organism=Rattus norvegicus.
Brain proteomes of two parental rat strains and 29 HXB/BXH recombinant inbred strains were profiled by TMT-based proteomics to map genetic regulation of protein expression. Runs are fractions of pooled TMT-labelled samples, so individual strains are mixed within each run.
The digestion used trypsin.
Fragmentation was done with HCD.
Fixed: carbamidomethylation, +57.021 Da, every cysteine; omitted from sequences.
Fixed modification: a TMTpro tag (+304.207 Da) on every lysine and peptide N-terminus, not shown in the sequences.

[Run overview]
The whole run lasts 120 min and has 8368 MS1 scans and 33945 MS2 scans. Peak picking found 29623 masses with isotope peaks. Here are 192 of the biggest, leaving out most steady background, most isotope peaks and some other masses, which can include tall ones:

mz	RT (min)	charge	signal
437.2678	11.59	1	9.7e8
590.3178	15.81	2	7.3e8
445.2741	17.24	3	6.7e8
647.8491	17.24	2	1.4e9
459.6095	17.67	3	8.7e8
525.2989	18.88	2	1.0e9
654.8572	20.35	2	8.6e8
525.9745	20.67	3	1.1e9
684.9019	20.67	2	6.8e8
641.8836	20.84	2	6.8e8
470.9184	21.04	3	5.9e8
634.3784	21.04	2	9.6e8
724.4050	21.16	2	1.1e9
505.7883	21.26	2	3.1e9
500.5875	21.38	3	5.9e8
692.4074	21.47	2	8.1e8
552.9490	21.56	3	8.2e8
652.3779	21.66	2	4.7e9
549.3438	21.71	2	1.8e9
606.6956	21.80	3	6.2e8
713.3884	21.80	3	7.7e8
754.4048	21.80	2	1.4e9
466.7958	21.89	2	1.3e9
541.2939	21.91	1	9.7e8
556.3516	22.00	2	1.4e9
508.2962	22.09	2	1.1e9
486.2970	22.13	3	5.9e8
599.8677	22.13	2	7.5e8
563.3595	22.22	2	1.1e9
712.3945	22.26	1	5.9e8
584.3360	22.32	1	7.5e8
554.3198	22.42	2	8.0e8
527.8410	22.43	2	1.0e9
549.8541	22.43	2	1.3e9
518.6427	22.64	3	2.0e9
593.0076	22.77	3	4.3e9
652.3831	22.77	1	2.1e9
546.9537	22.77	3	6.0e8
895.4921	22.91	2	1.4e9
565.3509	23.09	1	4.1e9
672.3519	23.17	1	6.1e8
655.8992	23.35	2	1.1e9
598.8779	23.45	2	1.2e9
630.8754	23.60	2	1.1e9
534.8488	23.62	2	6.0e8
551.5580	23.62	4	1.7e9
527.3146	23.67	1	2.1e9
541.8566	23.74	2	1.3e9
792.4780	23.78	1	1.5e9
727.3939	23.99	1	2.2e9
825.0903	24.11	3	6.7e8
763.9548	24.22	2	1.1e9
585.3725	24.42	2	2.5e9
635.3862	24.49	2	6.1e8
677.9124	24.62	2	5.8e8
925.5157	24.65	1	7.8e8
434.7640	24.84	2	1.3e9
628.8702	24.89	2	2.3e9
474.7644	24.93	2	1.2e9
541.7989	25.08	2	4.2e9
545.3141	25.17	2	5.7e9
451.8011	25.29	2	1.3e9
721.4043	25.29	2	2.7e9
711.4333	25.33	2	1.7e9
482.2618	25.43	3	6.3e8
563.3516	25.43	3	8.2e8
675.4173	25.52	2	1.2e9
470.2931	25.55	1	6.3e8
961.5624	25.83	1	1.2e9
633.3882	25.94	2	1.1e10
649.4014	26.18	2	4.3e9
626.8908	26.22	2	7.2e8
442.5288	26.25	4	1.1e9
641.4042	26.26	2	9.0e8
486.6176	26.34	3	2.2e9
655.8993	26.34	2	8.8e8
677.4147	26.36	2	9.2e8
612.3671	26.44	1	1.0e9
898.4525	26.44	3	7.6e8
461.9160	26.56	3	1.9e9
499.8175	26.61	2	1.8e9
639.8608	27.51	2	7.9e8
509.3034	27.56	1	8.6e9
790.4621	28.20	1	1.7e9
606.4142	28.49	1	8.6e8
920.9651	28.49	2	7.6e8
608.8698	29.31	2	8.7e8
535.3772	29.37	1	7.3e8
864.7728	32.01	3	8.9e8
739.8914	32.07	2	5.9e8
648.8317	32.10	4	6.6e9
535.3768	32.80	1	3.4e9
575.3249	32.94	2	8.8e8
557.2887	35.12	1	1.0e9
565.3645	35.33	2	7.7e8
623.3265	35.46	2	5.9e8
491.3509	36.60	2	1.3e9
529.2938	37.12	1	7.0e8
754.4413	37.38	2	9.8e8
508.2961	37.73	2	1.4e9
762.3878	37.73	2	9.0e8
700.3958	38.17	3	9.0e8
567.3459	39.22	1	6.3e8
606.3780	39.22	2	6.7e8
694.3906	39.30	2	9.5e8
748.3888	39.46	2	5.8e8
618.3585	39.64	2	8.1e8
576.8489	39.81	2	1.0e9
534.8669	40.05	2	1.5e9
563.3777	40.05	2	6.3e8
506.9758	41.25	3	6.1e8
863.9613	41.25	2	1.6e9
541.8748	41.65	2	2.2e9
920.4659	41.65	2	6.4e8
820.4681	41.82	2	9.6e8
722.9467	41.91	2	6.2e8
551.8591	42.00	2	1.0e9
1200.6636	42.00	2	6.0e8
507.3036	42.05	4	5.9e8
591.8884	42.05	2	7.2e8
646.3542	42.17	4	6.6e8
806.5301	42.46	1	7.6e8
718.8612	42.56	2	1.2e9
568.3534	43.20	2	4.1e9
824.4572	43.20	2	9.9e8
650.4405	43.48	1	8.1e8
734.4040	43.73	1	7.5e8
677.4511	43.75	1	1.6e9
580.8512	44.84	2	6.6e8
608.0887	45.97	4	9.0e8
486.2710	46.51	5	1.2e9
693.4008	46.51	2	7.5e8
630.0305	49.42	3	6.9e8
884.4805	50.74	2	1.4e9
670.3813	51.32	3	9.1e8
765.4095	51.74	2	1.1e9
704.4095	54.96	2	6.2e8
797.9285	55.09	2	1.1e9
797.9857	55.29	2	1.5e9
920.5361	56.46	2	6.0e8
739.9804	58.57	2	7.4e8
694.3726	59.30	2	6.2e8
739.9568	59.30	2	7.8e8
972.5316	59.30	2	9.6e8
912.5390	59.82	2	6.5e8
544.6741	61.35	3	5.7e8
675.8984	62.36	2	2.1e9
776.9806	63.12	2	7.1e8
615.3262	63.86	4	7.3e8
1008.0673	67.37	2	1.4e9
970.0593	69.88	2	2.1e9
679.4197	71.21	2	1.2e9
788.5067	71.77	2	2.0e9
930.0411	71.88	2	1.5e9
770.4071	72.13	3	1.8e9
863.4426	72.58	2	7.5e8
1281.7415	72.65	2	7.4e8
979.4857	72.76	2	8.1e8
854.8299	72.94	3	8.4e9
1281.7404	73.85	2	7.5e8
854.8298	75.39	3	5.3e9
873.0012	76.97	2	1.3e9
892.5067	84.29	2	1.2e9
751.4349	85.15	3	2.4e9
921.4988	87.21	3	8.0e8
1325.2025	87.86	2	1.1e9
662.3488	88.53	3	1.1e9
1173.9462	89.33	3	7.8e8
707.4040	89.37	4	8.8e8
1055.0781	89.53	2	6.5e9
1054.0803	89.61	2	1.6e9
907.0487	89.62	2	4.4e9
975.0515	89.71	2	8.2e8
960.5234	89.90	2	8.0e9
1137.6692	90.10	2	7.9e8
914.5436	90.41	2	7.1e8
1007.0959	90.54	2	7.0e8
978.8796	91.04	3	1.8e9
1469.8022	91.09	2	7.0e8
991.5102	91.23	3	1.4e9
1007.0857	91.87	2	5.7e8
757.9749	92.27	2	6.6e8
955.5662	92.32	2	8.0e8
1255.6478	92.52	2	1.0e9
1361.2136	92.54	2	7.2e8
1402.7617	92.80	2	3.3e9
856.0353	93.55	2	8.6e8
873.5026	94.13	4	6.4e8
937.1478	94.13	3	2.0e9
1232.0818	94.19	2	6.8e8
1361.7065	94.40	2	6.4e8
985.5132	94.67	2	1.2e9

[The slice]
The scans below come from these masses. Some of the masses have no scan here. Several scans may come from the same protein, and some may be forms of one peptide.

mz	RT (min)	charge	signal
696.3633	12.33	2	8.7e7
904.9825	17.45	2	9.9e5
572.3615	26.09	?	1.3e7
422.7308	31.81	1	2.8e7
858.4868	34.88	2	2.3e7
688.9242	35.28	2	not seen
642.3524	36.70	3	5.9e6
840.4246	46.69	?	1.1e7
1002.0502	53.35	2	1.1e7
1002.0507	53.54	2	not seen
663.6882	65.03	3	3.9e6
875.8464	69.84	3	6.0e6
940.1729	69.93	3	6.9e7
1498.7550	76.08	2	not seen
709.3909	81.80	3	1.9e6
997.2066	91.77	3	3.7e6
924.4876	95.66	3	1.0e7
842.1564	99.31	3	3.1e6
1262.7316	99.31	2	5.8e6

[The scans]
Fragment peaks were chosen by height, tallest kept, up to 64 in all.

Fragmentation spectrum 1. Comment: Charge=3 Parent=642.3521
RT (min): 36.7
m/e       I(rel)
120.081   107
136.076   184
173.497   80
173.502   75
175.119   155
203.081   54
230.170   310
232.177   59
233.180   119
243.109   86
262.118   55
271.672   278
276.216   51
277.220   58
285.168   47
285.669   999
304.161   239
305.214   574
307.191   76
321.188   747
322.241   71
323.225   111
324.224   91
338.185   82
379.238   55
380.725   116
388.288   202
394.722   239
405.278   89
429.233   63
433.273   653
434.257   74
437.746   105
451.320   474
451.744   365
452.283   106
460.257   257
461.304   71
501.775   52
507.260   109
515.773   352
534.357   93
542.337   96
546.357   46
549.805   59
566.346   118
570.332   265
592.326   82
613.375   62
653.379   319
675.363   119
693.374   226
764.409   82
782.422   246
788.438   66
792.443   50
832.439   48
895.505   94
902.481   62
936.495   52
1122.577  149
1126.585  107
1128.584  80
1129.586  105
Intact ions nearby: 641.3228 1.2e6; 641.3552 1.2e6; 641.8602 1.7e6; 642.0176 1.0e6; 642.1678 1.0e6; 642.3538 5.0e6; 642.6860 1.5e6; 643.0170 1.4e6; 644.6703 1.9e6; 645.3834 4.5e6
Top candidate: QHAFNQLESDK
Certainty: high, 99%
Other possibilities: none
Source protein: Polypeptide N-acetylgalactosaminyltransferase (Galnt16, F1LQN1)
Annotation: 120.081 imm. F; 243.109 internal-NQ; 262.118 internal-FN; 285.669 b2^2; 305.214 tag ion; 321.188 b3^2; 394.722 b4^2; 405.278 a1; 433.273 b1; 451.320 y1; 451.744 b5^2; 507.260 b6-NH3^2; 515.773 b6^2; 542.337 a2; 566.346 y2; 570.332 b2; 613.375 a3; 653.379 y3; 764.409 y4-H2O; 782.422 y4; 788.438 b4; 895.505 y5; 902.481 b5

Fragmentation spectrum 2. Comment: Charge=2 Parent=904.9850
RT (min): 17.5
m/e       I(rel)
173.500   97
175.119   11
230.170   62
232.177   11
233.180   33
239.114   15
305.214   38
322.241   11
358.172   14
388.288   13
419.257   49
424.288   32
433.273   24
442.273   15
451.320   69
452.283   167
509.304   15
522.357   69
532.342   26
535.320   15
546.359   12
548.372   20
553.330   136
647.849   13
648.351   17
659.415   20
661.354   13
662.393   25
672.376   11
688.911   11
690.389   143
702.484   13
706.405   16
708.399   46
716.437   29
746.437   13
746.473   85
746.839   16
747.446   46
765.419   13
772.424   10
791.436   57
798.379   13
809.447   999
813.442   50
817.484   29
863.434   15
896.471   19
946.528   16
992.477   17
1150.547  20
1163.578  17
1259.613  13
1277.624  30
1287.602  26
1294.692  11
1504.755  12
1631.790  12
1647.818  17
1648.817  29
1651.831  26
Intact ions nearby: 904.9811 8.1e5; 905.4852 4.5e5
Top candidate: NLNGCETGHAK
Certainty: high, 99%
Other possibilities: none
Source protein: Mono-ADP ribosylhydrolase 2 (Macrod2, A0A8I5ZYG2)
Annotation: 305.214 tag ion; 419.257 b1; 451.320 y1; 522.357 y2; 532.342 b2; 659.415 y3; 716.437 y4; 817.484 y5; 863.434 b5; 896.471 precursor-NH3^2; 946.528 y6; 992.477 b6; 1150.547 b8; 1163.578 y8; 1259.613 y9-H2O; 1277.624 y9; 1287.602 b9

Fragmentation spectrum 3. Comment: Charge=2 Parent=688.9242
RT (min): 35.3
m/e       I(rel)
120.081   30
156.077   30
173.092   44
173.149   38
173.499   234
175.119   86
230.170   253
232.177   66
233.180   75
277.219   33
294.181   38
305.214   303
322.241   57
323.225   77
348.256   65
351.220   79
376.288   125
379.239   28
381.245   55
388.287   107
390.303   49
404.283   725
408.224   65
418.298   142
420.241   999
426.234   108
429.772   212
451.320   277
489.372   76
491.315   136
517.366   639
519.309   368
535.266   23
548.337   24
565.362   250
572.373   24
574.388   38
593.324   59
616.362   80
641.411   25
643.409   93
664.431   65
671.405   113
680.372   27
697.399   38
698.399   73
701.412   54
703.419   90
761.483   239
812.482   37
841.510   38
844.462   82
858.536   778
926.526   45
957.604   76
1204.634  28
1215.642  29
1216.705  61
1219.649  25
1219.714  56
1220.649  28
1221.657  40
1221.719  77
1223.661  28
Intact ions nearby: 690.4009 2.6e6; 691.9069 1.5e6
Top candidate: DVPPVNK
Certainty: high, 99%
Other possibilities: none
Source protein: Fibroblast growth factor receptor substrate 2 (Frs2, A0A8I6A9E6)
Annotation: 294.181 internal-VPP; 305.214 tag ion; 381.245 y4^2; 408.224 internal-PPVN; 420.241 b1; 429.772 y5^2; 451.320 y1; 491.315 a2; 519.309 b2; 548.337 y2-NH3; 565.362 y2; 616.362 b3; 664.431 y3; 761.483 y4; 812.482 b5; 841.510 y5-NH3; 858.536 y5; 926.526 b6; 957.604 y6

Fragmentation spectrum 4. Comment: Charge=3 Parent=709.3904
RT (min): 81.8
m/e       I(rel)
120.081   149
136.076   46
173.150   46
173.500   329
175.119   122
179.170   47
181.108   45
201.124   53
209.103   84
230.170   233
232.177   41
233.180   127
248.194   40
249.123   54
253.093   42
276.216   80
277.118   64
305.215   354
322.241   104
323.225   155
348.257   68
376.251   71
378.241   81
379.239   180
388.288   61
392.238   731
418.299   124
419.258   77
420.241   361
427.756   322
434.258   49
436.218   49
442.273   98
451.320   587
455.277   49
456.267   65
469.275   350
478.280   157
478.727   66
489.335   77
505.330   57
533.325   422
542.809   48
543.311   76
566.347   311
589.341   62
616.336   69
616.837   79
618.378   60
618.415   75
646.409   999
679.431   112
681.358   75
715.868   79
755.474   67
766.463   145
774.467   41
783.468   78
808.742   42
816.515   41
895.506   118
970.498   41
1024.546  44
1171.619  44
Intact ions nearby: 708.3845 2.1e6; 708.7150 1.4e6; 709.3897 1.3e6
Top candidate: DILHATFEESLDK
Certainty: high, 99%
Other possibilities: none
Source protein: General transcription factor 3C polypeptide 1 (Gtf3c1, Q63505)
Annotation: 120.081 imm. F; 181.108 internal-HA-CO; 201.124 internal-SL; 209.103 internal-HA; 249.123 internal-TF; 277.118 internal-FE; 305.215 tag ion; 392.238 b4^2; 420.241 b1; 427.756 b5^2; 451.320 y1; 469.275 b6-H2O^2; 478.280 b6^2; 505.330 a2; 533.325 b2; 542.809 b7-H2O^2; 566.347 y2; 616.336 b8^2; 616.837 b8^2+i; 618.415 a3; 646.409 b3; 679.431 y3; 755.474 a4; 766.463 y4; 783.468 b4; 895.506 y5; 1024.546 y6; 1171.619 y7

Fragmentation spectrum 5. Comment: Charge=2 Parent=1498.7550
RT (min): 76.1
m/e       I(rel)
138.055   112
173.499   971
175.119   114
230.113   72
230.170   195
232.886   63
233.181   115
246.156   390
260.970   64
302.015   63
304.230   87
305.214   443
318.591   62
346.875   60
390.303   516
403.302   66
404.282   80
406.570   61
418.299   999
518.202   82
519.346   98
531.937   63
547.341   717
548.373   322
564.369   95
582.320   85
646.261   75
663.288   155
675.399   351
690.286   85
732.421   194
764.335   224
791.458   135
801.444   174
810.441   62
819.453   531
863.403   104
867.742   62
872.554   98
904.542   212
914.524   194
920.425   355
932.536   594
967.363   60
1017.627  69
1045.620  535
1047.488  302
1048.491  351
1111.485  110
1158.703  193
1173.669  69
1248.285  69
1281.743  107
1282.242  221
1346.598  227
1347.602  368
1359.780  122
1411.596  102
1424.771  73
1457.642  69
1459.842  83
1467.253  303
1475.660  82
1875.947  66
Top candidate: IEQGSLILSNVQPSDTM(ox)VTQCEAR
Certainty: high, 99%
Other possibilities: none
Source protein: Neural cell adhesion molecule L1 (L1cam, Q05695)
Annotation: 175.119 y1; 230.113 internal-TQ; 246.156 y2; 305.214 tag ion; 390.303 a1; 418.299 b1; 518.202 y4-NH3; 519.346 a2; 547.341 b2; 646.261 y5-NH3; 663.288 y5; 675.399 b3; 732.421 b4; 764.335 y6; 791.458 a5; 801.444 b5-H2O; 819.453 b5; 863.403 y7; 904.542 a6; 914.524 b6-H2O; 932.536 b6; 1017.627 a7; 1045.620 b7; 1047.488 y9-CH4SO; 1048.491 y9-CH4SO+i; 1111.485 y9; 1158.703 b8; 1346.598 y12-CH4SO; 1347.602 y12-CH4SO+i; 1359.780 b10

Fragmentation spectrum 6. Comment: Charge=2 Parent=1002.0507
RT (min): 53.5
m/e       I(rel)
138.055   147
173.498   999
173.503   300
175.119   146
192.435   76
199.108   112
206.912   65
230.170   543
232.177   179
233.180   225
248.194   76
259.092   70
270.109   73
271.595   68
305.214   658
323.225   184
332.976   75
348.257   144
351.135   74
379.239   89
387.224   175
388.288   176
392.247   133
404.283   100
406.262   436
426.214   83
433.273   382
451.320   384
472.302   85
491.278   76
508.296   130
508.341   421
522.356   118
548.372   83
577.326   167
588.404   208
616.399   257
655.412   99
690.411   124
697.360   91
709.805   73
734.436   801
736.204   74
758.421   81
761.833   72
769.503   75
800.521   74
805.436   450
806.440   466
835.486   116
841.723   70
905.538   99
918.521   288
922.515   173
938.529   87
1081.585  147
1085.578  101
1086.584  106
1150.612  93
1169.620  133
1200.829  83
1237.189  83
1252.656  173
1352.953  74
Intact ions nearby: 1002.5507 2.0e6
Top candidate: QGSLDIYSTPEGK
Certainty: high, 99%
Other possibilities: none
Source protein: SHC-transforming protein 3 (Shc3, O70143)
Annotation: 305.214 tag ion; 433.273 b1; 451.320 y1; 508.341 y2; 577.326 b3; 690.411 b4; 734.436 y4; 805.436 b5; 806.440 b5+i; 835.486 y5; 918.521 b6; 922.515 y6; 1081.585 b7; 1085.578 y7; 1086.584 y7+i; 1150.612 b8-H2O

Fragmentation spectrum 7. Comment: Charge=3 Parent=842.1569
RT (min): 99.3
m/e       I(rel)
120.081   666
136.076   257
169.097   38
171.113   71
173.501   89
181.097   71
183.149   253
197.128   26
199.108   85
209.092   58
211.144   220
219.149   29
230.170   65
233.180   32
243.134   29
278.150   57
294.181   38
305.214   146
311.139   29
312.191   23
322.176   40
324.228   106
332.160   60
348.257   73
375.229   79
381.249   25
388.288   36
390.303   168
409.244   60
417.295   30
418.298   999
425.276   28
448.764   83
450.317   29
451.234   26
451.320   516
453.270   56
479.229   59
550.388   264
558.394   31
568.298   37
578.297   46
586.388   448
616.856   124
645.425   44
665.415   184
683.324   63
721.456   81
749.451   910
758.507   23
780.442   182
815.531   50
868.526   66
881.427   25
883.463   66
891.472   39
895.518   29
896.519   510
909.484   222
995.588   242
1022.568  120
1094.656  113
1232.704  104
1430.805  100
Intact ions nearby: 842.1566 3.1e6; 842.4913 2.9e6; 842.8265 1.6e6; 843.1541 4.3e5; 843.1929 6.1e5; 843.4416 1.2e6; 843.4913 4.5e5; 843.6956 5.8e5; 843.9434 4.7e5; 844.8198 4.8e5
Top candidate: LPAYFVVPTPLLEDDVK
Certainty: high, 99%
Other possibilities: none
Source protein: Myotubularin-related protein 12 (Mtmr12, Q5FVM6)
Annotation: 120.081 imm. F; 136.076 imm. Y; 169.097 internal-PA; 171.113 internal-PT-CO; 181.097 internal-PT-H2O; 183.149 internal-PL-CO; 197.128 internal-VP; 199.108 internal-PT; 211.144 internal-PL; 243.134 internal-LE; 294.181 internal-TPL-H2O; 305.214 tag ion; 311.139 internal-YF; 312.191 internal-TPL; 324.228 internal-PLL; 332.160 internal-PAY; 390.303 a1; 409.244 internal-PTPL; 418.298 b1; 425.276 internal-TPLL; 451.320 y1; 453.270 internal-PLLE; 479.229 internal-PAYF; 550.388 y2; 558.394 a3; 568.298 internal-PLLED; 578.297 internal-PAYFV; 586.388 b3; 616.856 y8^2; 665.415 y3; 683.324 internal-PLLEDD; 721.456 a4; 749.451 b4; 780.442 y4; 868.526 a5; 891.472 y5-H2O; 896.519 b5; 909.484 y5; 995.588 b6; 1022.568 y6; 1094.656 b7; 1232.704 y8; 1430.805 y10

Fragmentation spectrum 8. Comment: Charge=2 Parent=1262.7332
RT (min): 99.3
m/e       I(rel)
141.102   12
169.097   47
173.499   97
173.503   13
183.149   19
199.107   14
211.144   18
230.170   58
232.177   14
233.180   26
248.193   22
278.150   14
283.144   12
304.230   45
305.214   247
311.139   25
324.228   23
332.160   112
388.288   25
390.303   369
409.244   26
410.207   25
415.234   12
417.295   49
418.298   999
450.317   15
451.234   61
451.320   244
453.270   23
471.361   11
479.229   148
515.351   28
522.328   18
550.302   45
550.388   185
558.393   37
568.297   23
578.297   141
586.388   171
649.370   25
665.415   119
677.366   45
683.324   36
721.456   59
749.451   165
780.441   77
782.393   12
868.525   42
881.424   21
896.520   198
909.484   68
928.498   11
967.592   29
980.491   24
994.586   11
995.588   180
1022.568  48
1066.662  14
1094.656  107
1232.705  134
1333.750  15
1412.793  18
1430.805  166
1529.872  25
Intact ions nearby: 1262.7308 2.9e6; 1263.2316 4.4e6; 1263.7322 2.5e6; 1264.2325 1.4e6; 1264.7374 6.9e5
The same neutral mass as scan 7, at another charge and at about the same time. Recurring here: scan 7's y1, y2, y3, y4, y5, y6, y8 and y10.
Top candidate: LPAYFVVPTPLLEDDVK
Certainty: high, 99%
Other possibilities: none
Source protein: Myotubularin-related protein 12 (Mtmr12, Q5FVM6)
Annotation: 141.102 internal-PA-CO; 169.097 internal-PA; 183.149 internal-PL-CO; 199.107 internal-PT; 211.144 internal-PL; 283.144 internal-YF-CO; 305.214 tag ion; 311.139 internal-YF; 324.228 internal-PLL; 332.160 internal-PAY; 390.303 a1; 409.244 internal-PTPL; 410.207 internal-YFV; 418.298 b1; 451.320 y1; 453.270 internal-PLLE; 479.229 internal-PAYF; 515.351 b2; 522.328 internal-PTPLL; 550.388 y2; 558.393 a3; 568.297 internal-PLLED; 578.297 internal-PAYFV; 586.388 b3; 665.415 y3; 677.366 internal-PAYFVV; 683.324 internal-PLLEDD; 721.456 a4; 749.451 b4; 780.441 y4; 868.525 a5; 896.520 b5; 909.484 y5; 967.592 a6; 995.588 b6; 1022.568 y6; 1066.662 a7; 1094.656 b7; 1232.705 y8; 1333.750 y9; 1412.793 y10-H2O; 1430.805 y10; 1529.872 y11

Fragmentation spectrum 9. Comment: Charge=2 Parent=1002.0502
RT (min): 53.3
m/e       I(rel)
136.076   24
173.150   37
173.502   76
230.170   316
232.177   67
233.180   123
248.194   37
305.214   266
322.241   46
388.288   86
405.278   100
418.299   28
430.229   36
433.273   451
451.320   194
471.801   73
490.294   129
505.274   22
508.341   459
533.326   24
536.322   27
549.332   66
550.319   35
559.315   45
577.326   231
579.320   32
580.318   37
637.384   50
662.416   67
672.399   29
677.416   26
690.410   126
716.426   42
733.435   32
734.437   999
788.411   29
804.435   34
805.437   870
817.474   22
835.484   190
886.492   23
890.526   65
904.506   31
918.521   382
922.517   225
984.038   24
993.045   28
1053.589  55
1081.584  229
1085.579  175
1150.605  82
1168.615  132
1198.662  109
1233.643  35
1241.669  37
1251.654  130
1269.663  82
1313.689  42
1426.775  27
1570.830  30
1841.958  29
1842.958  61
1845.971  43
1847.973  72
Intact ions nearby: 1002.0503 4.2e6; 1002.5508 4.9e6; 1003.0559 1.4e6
The same precursor as scan 6 and at about the same time. Recurring here: scan 6's b6, b7, y1, y2, y4, y5, y6 and y7.
Top candidate: QGSLDIYSTPEGK
Certainty: high, 99%
Other possibilities: none
Source protein: SHC-transforming protein 3 (Shc3, O70143)
Annotation: 136.076 imm. Y; 305.214 tag ion; 405.278 a1; 433.273 b1; 451.320 y1; 490.294 b2; 508.341 y2; 549.332 a3; 559.315 b3-H2O; 577.326 b3; 637.384 y3; 662.416 a4; 672.399 b4-H2O; 690.410 b4; 716.426 y4-H2O; 734.437 y4; 788.411 b5-NH3; 805.437 b5; 817.474 y5-H2O; 835.484 y5; 890.526 a6; 904.506 y6-H2O; 918.521 b6; 922.517 y6; 993.045 precursor-H2O^2; 1053.589 a7; 1081.584 b7; 1085.579 y7; 1150.605 b8-H2O; 1168.615 b8; 1198.662 y8; 1241.669 a9; 1251.654 b9-H2O; 1269.663 b9; 1313.689 y9; 1426.775 y10; 1570.830 y12

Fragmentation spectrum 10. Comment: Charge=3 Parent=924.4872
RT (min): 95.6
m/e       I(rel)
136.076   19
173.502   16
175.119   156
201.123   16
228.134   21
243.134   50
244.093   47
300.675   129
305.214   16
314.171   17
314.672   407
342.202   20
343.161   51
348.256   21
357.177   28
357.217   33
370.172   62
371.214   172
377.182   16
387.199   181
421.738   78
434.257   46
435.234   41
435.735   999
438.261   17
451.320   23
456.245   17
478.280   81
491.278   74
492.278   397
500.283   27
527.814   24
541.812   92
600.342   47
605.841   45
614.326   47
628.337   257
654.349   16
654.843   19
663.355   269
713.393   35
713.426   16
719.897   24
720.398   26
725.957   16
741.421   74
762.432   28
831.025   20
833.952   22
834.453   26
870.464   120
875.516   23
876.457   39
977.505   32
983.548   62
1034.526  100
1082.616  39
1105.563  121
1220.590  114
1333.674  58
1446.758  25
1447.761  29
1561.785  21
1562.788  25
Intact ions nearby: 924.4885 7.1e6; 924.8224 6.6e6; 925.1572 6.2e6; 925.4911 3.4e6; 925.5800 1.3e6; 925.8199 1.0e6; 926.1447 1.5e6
Top candidate: EGHIEIVQDLLDAGTYVNIPDR
Certainty: high, 99%
Other possibilities: none
Source protein: Kinase D-interacting substrate of 220 kDa (Kidins220, Q9EQG6)
Annotation: 136.076 imm. Y; 175.119 y1; 228.134 internal-VQ; 243.134 internal-IE; 244.093 internal-QD; 305.214 tag ion; 314.672 b3^2; 342.202 internal-EIV; 343.161 internal-VQD; 357.177 internal-QDL; 370.172 y3-NH3; 371.214 b4^2; 377.182 internal-YVN; 387.199 y3; 434.257 b1; 435.735 b5^2; 456.245 internal-IVQD; 491.278 b2; 492.278 b6^2; 500.283 y4; 541.812 b7^2; 600.342 a3; 605.841 b8^2; 614.326 y5; 628.337 b3; 654.349 b9-H2O^2; 654.843 b9-NH3^2; 663.355 b9^2; 713.393 y6; 713.426 a4; 719.897 b10^2; 720.398 b10^2+i; 741.421 b4; 833.952 b12^2; 834.453 b12^2+i; 870.464 b5; 876.457 y7; 977.505 y8; 983.548 b6; 1034.526 y9; 1082.616 b7; 1105.563 y10; 1220.590 y11; 1333.674 y12; 1446.758 y13; 1447.761 y13+i; 1561.785 y14; 1562.788 y14+i

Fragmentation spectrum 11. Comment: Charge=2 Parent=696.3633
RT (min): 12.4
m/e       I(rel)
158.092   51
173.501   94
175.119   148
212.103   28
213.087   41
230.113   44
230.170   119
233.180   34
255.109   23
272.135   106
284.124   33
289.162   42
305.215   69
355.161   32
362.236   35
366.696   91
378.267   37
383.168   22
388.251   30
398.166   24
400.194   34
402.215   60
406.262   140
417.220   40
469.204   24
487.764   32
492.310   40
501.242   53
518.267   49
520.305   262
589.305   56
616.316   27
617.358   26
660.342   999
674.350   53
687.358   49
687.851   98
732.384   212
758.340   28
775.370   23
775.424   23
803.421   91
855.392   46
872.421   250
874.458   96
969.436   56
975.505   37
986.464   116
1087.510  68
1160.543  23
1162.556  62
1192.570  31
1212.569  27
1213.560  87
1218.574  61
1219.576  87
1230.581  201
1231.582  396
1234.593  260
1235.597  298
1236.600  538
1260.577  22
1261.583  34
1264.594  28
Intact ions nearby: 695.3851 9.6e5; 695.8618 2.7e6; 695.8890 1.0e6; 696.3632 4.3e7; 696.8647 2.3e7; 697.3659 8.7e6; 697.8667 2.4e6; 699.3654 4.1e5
Top candidate: TNPDAATQNR
Certainty: high, 99%
Other possibilities: none
Source protein: Gamma-aminobutyric acid type B receptor subunit 2 (Gabbr2, O88871)
Annotation: 158.092 y1-NH3; 175.119 y1; 212.103 internal-NP; 213.087 internal-PD; 230.113 internal-TQ; 272.135 y2-NH3; 284.124 internal-PDA; 289.162 y2; 305.215 tag ion; 355.161 internal-PDAA; 378.267 a1; 398.166 internal-NPDA; 400.194 y3-NH3; 406.262 b1; 417.220 y3; 492.310 a2; 501.242 y4-NH3; 518.267 y4; 520.305 b2; 589.305 y5; 617.358 b3; 660.342 y6; 687.358 precursor-H2O^2; 687.851 precursor-NH3^2; 732.384 b4; 758.340 y7-NH3; 775.370 y7; 775.424 a5; 803.421 b5; 855.392 y8-NH3; 872.421 y8; 874.458 b6; 969.436 y9-NH3; 975.505 b7; 986.464 y9

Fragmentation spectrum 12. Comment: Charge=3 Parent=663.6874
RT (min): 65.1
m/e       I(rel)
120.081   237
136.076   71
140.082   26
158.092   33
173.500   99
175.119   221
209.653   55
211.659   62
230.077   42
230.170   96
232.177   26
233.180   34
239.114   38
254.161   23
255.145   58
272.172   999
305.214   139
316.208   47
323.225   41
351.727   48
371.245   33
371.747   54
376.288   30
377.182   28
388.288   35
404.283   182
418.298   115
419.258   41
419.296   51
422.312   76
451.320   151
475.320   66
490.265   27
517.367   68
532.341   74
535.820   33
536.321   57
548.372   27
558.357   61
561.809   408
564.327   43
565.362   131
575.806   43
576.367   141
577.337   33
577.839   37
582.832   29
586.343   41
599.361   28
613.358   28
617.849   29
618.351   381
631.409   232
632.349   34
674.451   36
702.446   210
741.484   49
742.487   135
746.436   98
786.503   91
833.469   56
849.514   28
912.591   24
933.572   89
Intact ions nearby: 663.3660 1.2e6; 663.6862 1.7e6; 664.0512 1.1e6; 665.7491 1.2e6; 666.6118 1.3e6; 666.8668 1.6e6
Top candidate: GLTPLFHTAM(ox)VGGDPR
Certainty: high, 98%
Other possibilities: none
Source protein: SH3 and multiple ankyrin repeat domains protein 1 (Shank1, Q9WV48)
Annotation: 120.081 imm. F; 158.092 y1-NH3; 175.119 y1; 230.077 internal-GGD; 254.161 y2-H2O; 255.145 y2-NH3; 272.172 y2; 305.214 tag ion; 475.320 b2; 535.820 b7^2; 548.372 a3; 558.357 b3-H2O; 576.367 b3; 577.337 b8-H2O^2; 577.839 b8-H2O^2+i; 586.343 b8^2; 786.503 b5; 933.572 b6

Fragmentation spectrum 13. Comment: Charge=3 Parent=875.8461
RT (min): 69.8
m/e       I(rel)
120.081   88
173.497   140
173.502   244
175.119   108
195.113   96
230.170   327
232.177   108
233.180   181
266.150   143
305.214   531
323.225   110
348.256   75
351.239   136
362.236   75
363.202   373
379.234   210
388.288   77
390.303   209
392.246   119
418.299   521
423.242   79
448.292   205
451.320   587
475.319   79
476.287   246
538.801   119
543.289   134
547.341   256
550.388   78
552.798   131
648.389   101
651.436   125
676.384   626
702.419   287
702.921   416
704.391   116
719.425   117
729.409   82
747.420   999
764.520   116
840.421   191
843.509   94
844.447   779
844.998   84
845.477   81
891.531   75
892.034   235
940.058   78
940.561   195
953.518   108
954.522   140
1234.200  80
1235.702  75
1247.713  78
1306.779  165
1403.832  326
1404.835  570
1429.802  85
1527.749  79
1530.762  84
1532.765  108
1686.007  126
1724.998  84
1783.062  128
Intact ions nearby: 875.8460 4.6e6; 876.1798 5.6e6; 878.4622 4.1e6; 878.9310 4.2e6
Top candidate: LEEAPPPALPPPPRPVPDK
Certainty: fairly high, 90%
Other possibilities: none
Source protein: Muscarinic acetylcholine receptor M4 (Chrm4, P08485)
Annotation: 266.150 internal-APP; 305.214 tag ion; 363.202 internal-APPP; 379.234 internal-PPAL; 390.303 a1; 418.299 b1; 451.320 y1; 476.287 internal-PPPAL; 547.341 b2; 648.389 a3; 676.384 b3; 702.419 y10^2; 702.921 y10^2+i; 719.425 a4; 729.409 b4-H2O; 747.420 b4; 891.531 y14^2; 940.058 y15^2; 1306.779 y9; 1403.832 y10

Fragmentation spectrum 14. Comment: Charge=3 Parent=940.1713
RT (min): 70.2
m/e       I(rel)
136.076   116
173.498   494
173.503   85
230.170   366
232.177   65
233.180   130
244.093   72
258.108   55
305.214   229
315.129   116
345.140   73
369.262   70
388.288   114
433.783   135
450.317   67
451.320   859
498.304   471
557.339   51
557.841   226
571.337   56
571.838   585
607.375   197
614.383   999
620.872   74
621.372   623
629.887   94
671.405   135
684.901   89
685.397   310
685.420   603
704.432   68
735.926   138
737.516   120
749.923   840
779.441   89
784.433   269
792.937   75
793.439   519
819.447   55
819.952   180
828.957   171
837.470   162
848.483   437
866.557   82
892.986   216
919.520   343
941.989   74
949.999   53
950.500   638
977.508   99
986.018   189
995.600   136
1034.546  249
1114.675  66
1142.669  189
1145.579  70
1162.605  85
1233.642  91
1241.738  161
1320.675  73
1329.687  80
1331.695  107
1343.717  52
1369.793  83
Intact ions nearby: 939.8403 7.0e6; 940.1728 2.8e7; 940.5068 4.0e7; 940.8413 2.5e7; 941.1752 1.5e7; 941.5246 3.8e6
Top candidate: KEEFVQESAQDAYAYK
Certainty: high, 99%
Other possibilities: none
Source protein: Solute carrier family 17 member 6 (Slc17a6, G3V851)
Annotation: 136.076 imm. Y; 244.093 internal-QD; 258.108 internal-QE; 305.214 tag ion; 315.129 internal-AQD; 345.140 internal-QES; 369.262 b1^2; 433.783 b2^2; 451.320 y1; 498.304 b3^2; 571.838 b4^2; 614.383 y2; 621.372 b5^2; 685.397 b6^2; 685.420 y3; 737.516 b1; 749.923 b7^2; 784.433 b8-H2O^2; 793.439 b8^2; 819.952 b9-H2O^2; 828.957 b9^2; 848.483 y4; 866.557 b2; 892.986 b10^2; 919.520 y5; 941.989 b11-NH3^2; 950.500 b11^2; 977.508 b12-NH3^2; 986.018 b12^2; 995.600 b3; 1034.546 y6; 1114.675 a4; 1142.669 b4; 1145.579 y7-NH3; 1162.605 y7; 1233.642 y8; 1241.738 b5; 1320.675 y9; 1369.793 b6

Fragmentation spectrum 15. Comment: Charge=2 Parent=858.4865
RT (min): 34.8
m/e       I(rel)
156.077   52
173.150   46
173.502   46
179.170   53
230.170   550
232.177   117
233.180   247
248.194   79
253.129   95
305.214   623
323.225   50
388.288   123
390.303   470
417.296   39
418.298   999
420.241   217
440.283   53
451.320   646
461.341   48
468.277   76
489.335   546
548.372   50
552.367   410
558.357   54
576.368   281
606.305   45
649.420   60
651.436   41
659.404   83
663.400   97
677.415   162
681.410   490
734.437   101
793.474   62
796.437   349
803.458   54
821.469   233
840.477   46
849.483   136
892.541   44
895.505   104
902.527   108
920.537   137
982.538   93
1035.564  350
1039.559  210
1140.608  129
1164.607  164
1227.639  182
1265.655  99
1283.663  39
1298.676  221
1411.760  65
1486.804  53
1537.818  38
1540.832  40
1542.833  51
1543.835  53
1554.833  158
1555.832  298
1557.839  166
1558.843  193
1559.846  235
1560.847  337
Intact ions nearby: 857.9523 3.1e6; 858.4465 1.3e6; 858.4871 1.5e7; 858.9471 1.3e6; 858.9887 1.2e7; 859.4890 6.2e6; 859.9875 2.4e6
Top candidate: LASTGSVDETK
Certainty: high, 99%
Other possibilities: none
Source protein: BTB/POZ domain-containing protein 8 (Btbd8, D4A0X3)
Annotation: 305.214 tag ion; 390.303 a1; 418.298 b1; 451.320 y1; 461.341 a2; 489.335 b2; 548.372 a3; 552.367 y2; 558.357 b3-H2O; 576.368 b3; 649.420 a4; 659.404 b4-H2O; 663.400 y3-H2O; 677.415 b4; 681.410 y3; 734.437 b5; 793.474 a6; 796.437 y4; 803.458 b6-H2O; 821.469 b6; 849.483 precursor-H2O^2; 892.541 a7; 895.505 y5; 902.527 b7-H2O; 920.537 b7; 982.538 y6; 1035.564 b8; 1039.559 y7; 1140.608 y8; 1164.607 b9; 1227.639 y9; 1265.655 b10; 1298.676 y10

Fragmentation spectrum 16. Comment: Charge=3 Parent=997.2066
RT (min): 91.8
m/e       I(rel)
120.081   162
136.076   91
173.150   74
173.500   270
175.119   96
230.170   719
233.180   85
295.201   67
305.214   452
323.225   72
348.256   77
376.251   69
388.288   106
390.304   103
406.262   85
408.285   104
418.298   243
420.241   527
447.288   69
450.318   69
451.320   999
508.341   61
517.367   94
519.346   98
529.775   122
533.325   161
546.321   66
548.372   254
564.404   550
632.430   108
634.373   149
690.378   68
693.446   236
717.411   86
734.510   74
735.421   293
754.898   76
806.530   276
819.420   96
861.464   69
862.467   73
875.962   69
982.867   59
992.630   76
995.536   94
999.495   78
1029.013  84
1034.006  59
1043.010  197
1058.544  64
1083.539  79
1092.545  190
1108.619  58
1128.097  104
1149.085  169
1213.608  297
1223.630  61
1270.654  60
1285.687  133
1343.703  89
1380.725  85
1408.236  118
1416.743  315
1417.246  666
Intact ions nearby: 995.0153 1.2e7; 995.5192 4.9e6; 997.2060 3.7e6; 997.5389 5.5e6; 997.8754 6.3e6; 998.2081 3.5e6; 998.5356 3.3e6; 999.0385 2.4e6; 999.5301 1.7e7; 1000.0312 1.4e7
Top candidate: DLTTPYIRDEELSCSVLELK
Certainty: high, 99%
Other possibilities: none
Source protein: Serine protease inhibitor A3K (Serpina3k, P05545)
Annotation: 136.076 imm. Y; 305.214 tag ion; 420.241 b1; 451.320 y1; 533.325 b2; 564.404 y2; 634.373 b3; 690.378 b9^2; 693.446 y3; 717.411 b4-H2O; 735.421 b4; 754.898 b10^2; 806.530 y4; 819.420 b11^2; 875.962 b12^2; 992.630 y6; 995.536 b6; 999.495 b14^2; 1034.006 b15-H2O^2; 1043.010 b15^2; 1083.539 b16-H2O^2; 1092.545 b16^2; 1108.619 b7; 1128.097 y16^2; 1149.085 b17^2; 1213.608 b18^2; 1285.687 y19^2

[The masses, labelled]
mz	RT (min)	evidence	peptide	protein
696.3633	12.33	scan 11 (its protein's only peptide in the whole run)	TNPDAATQNR	Gabbr2 (rests on one peptide)
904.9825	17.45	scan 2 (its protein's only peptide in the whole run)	NLNGCETGHAK	Macrod2 (rests on one peptide)
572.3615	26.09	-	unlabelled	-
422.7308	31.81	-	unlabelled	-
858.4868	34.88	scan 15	LASTGSVDETK	Btbd8
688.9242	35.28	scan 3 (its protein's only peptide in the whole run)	DVPPVNK	Frs2 (rests on one peptide)
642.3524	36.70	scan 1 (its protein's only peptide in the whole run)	QHAFNQLESDK	Galnt16 (rests on one peptide)
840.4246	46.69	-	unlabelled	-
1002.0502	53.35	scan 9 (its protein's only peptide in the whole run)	QGSLDIYSTPEGK	Shc3 (rests on one peptide)
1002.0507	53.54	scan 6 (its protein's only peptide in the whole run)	QGSLDIYSTPEGK	Shc3 (rests on one peptide)
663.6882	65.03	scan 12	GLTPLFHTAM(ox)VGGDPR	Shank1
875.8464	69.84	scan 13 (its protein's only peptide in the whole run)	LEEAPPPALPPPPRPVPDK	Chrm4 (rests on one peptide)
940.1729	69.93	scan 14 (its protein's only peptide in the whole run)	KEEFVQESAQDAYAYK	Slc17a6 (rests on one peptide)
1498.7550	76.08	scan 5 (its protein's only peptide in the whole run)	IEQGSLILSNVQPSDTM(ox)VTQCEAR	L1cam (rests on one peptide)
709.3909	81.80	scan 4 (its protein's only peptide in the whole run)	DILHATFEESLDK	Gtf3c1 (rests on one peptide)
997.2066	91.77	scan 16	DLTTPYIRDEELSCSVLELK	Serpina3k
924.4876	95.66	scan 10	EGHIEIVQDLLDAGTYVNIPDR	Kidins220
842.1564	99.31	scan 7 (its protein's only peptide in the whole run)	LPAYFVVPTPLLEDDVK	Mtmr12 (rests on one peptide)
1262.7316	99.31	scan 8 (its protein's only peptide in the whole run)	LPAYFVVPTPLLEDDVK	Mtmr12 (rests on one peptide)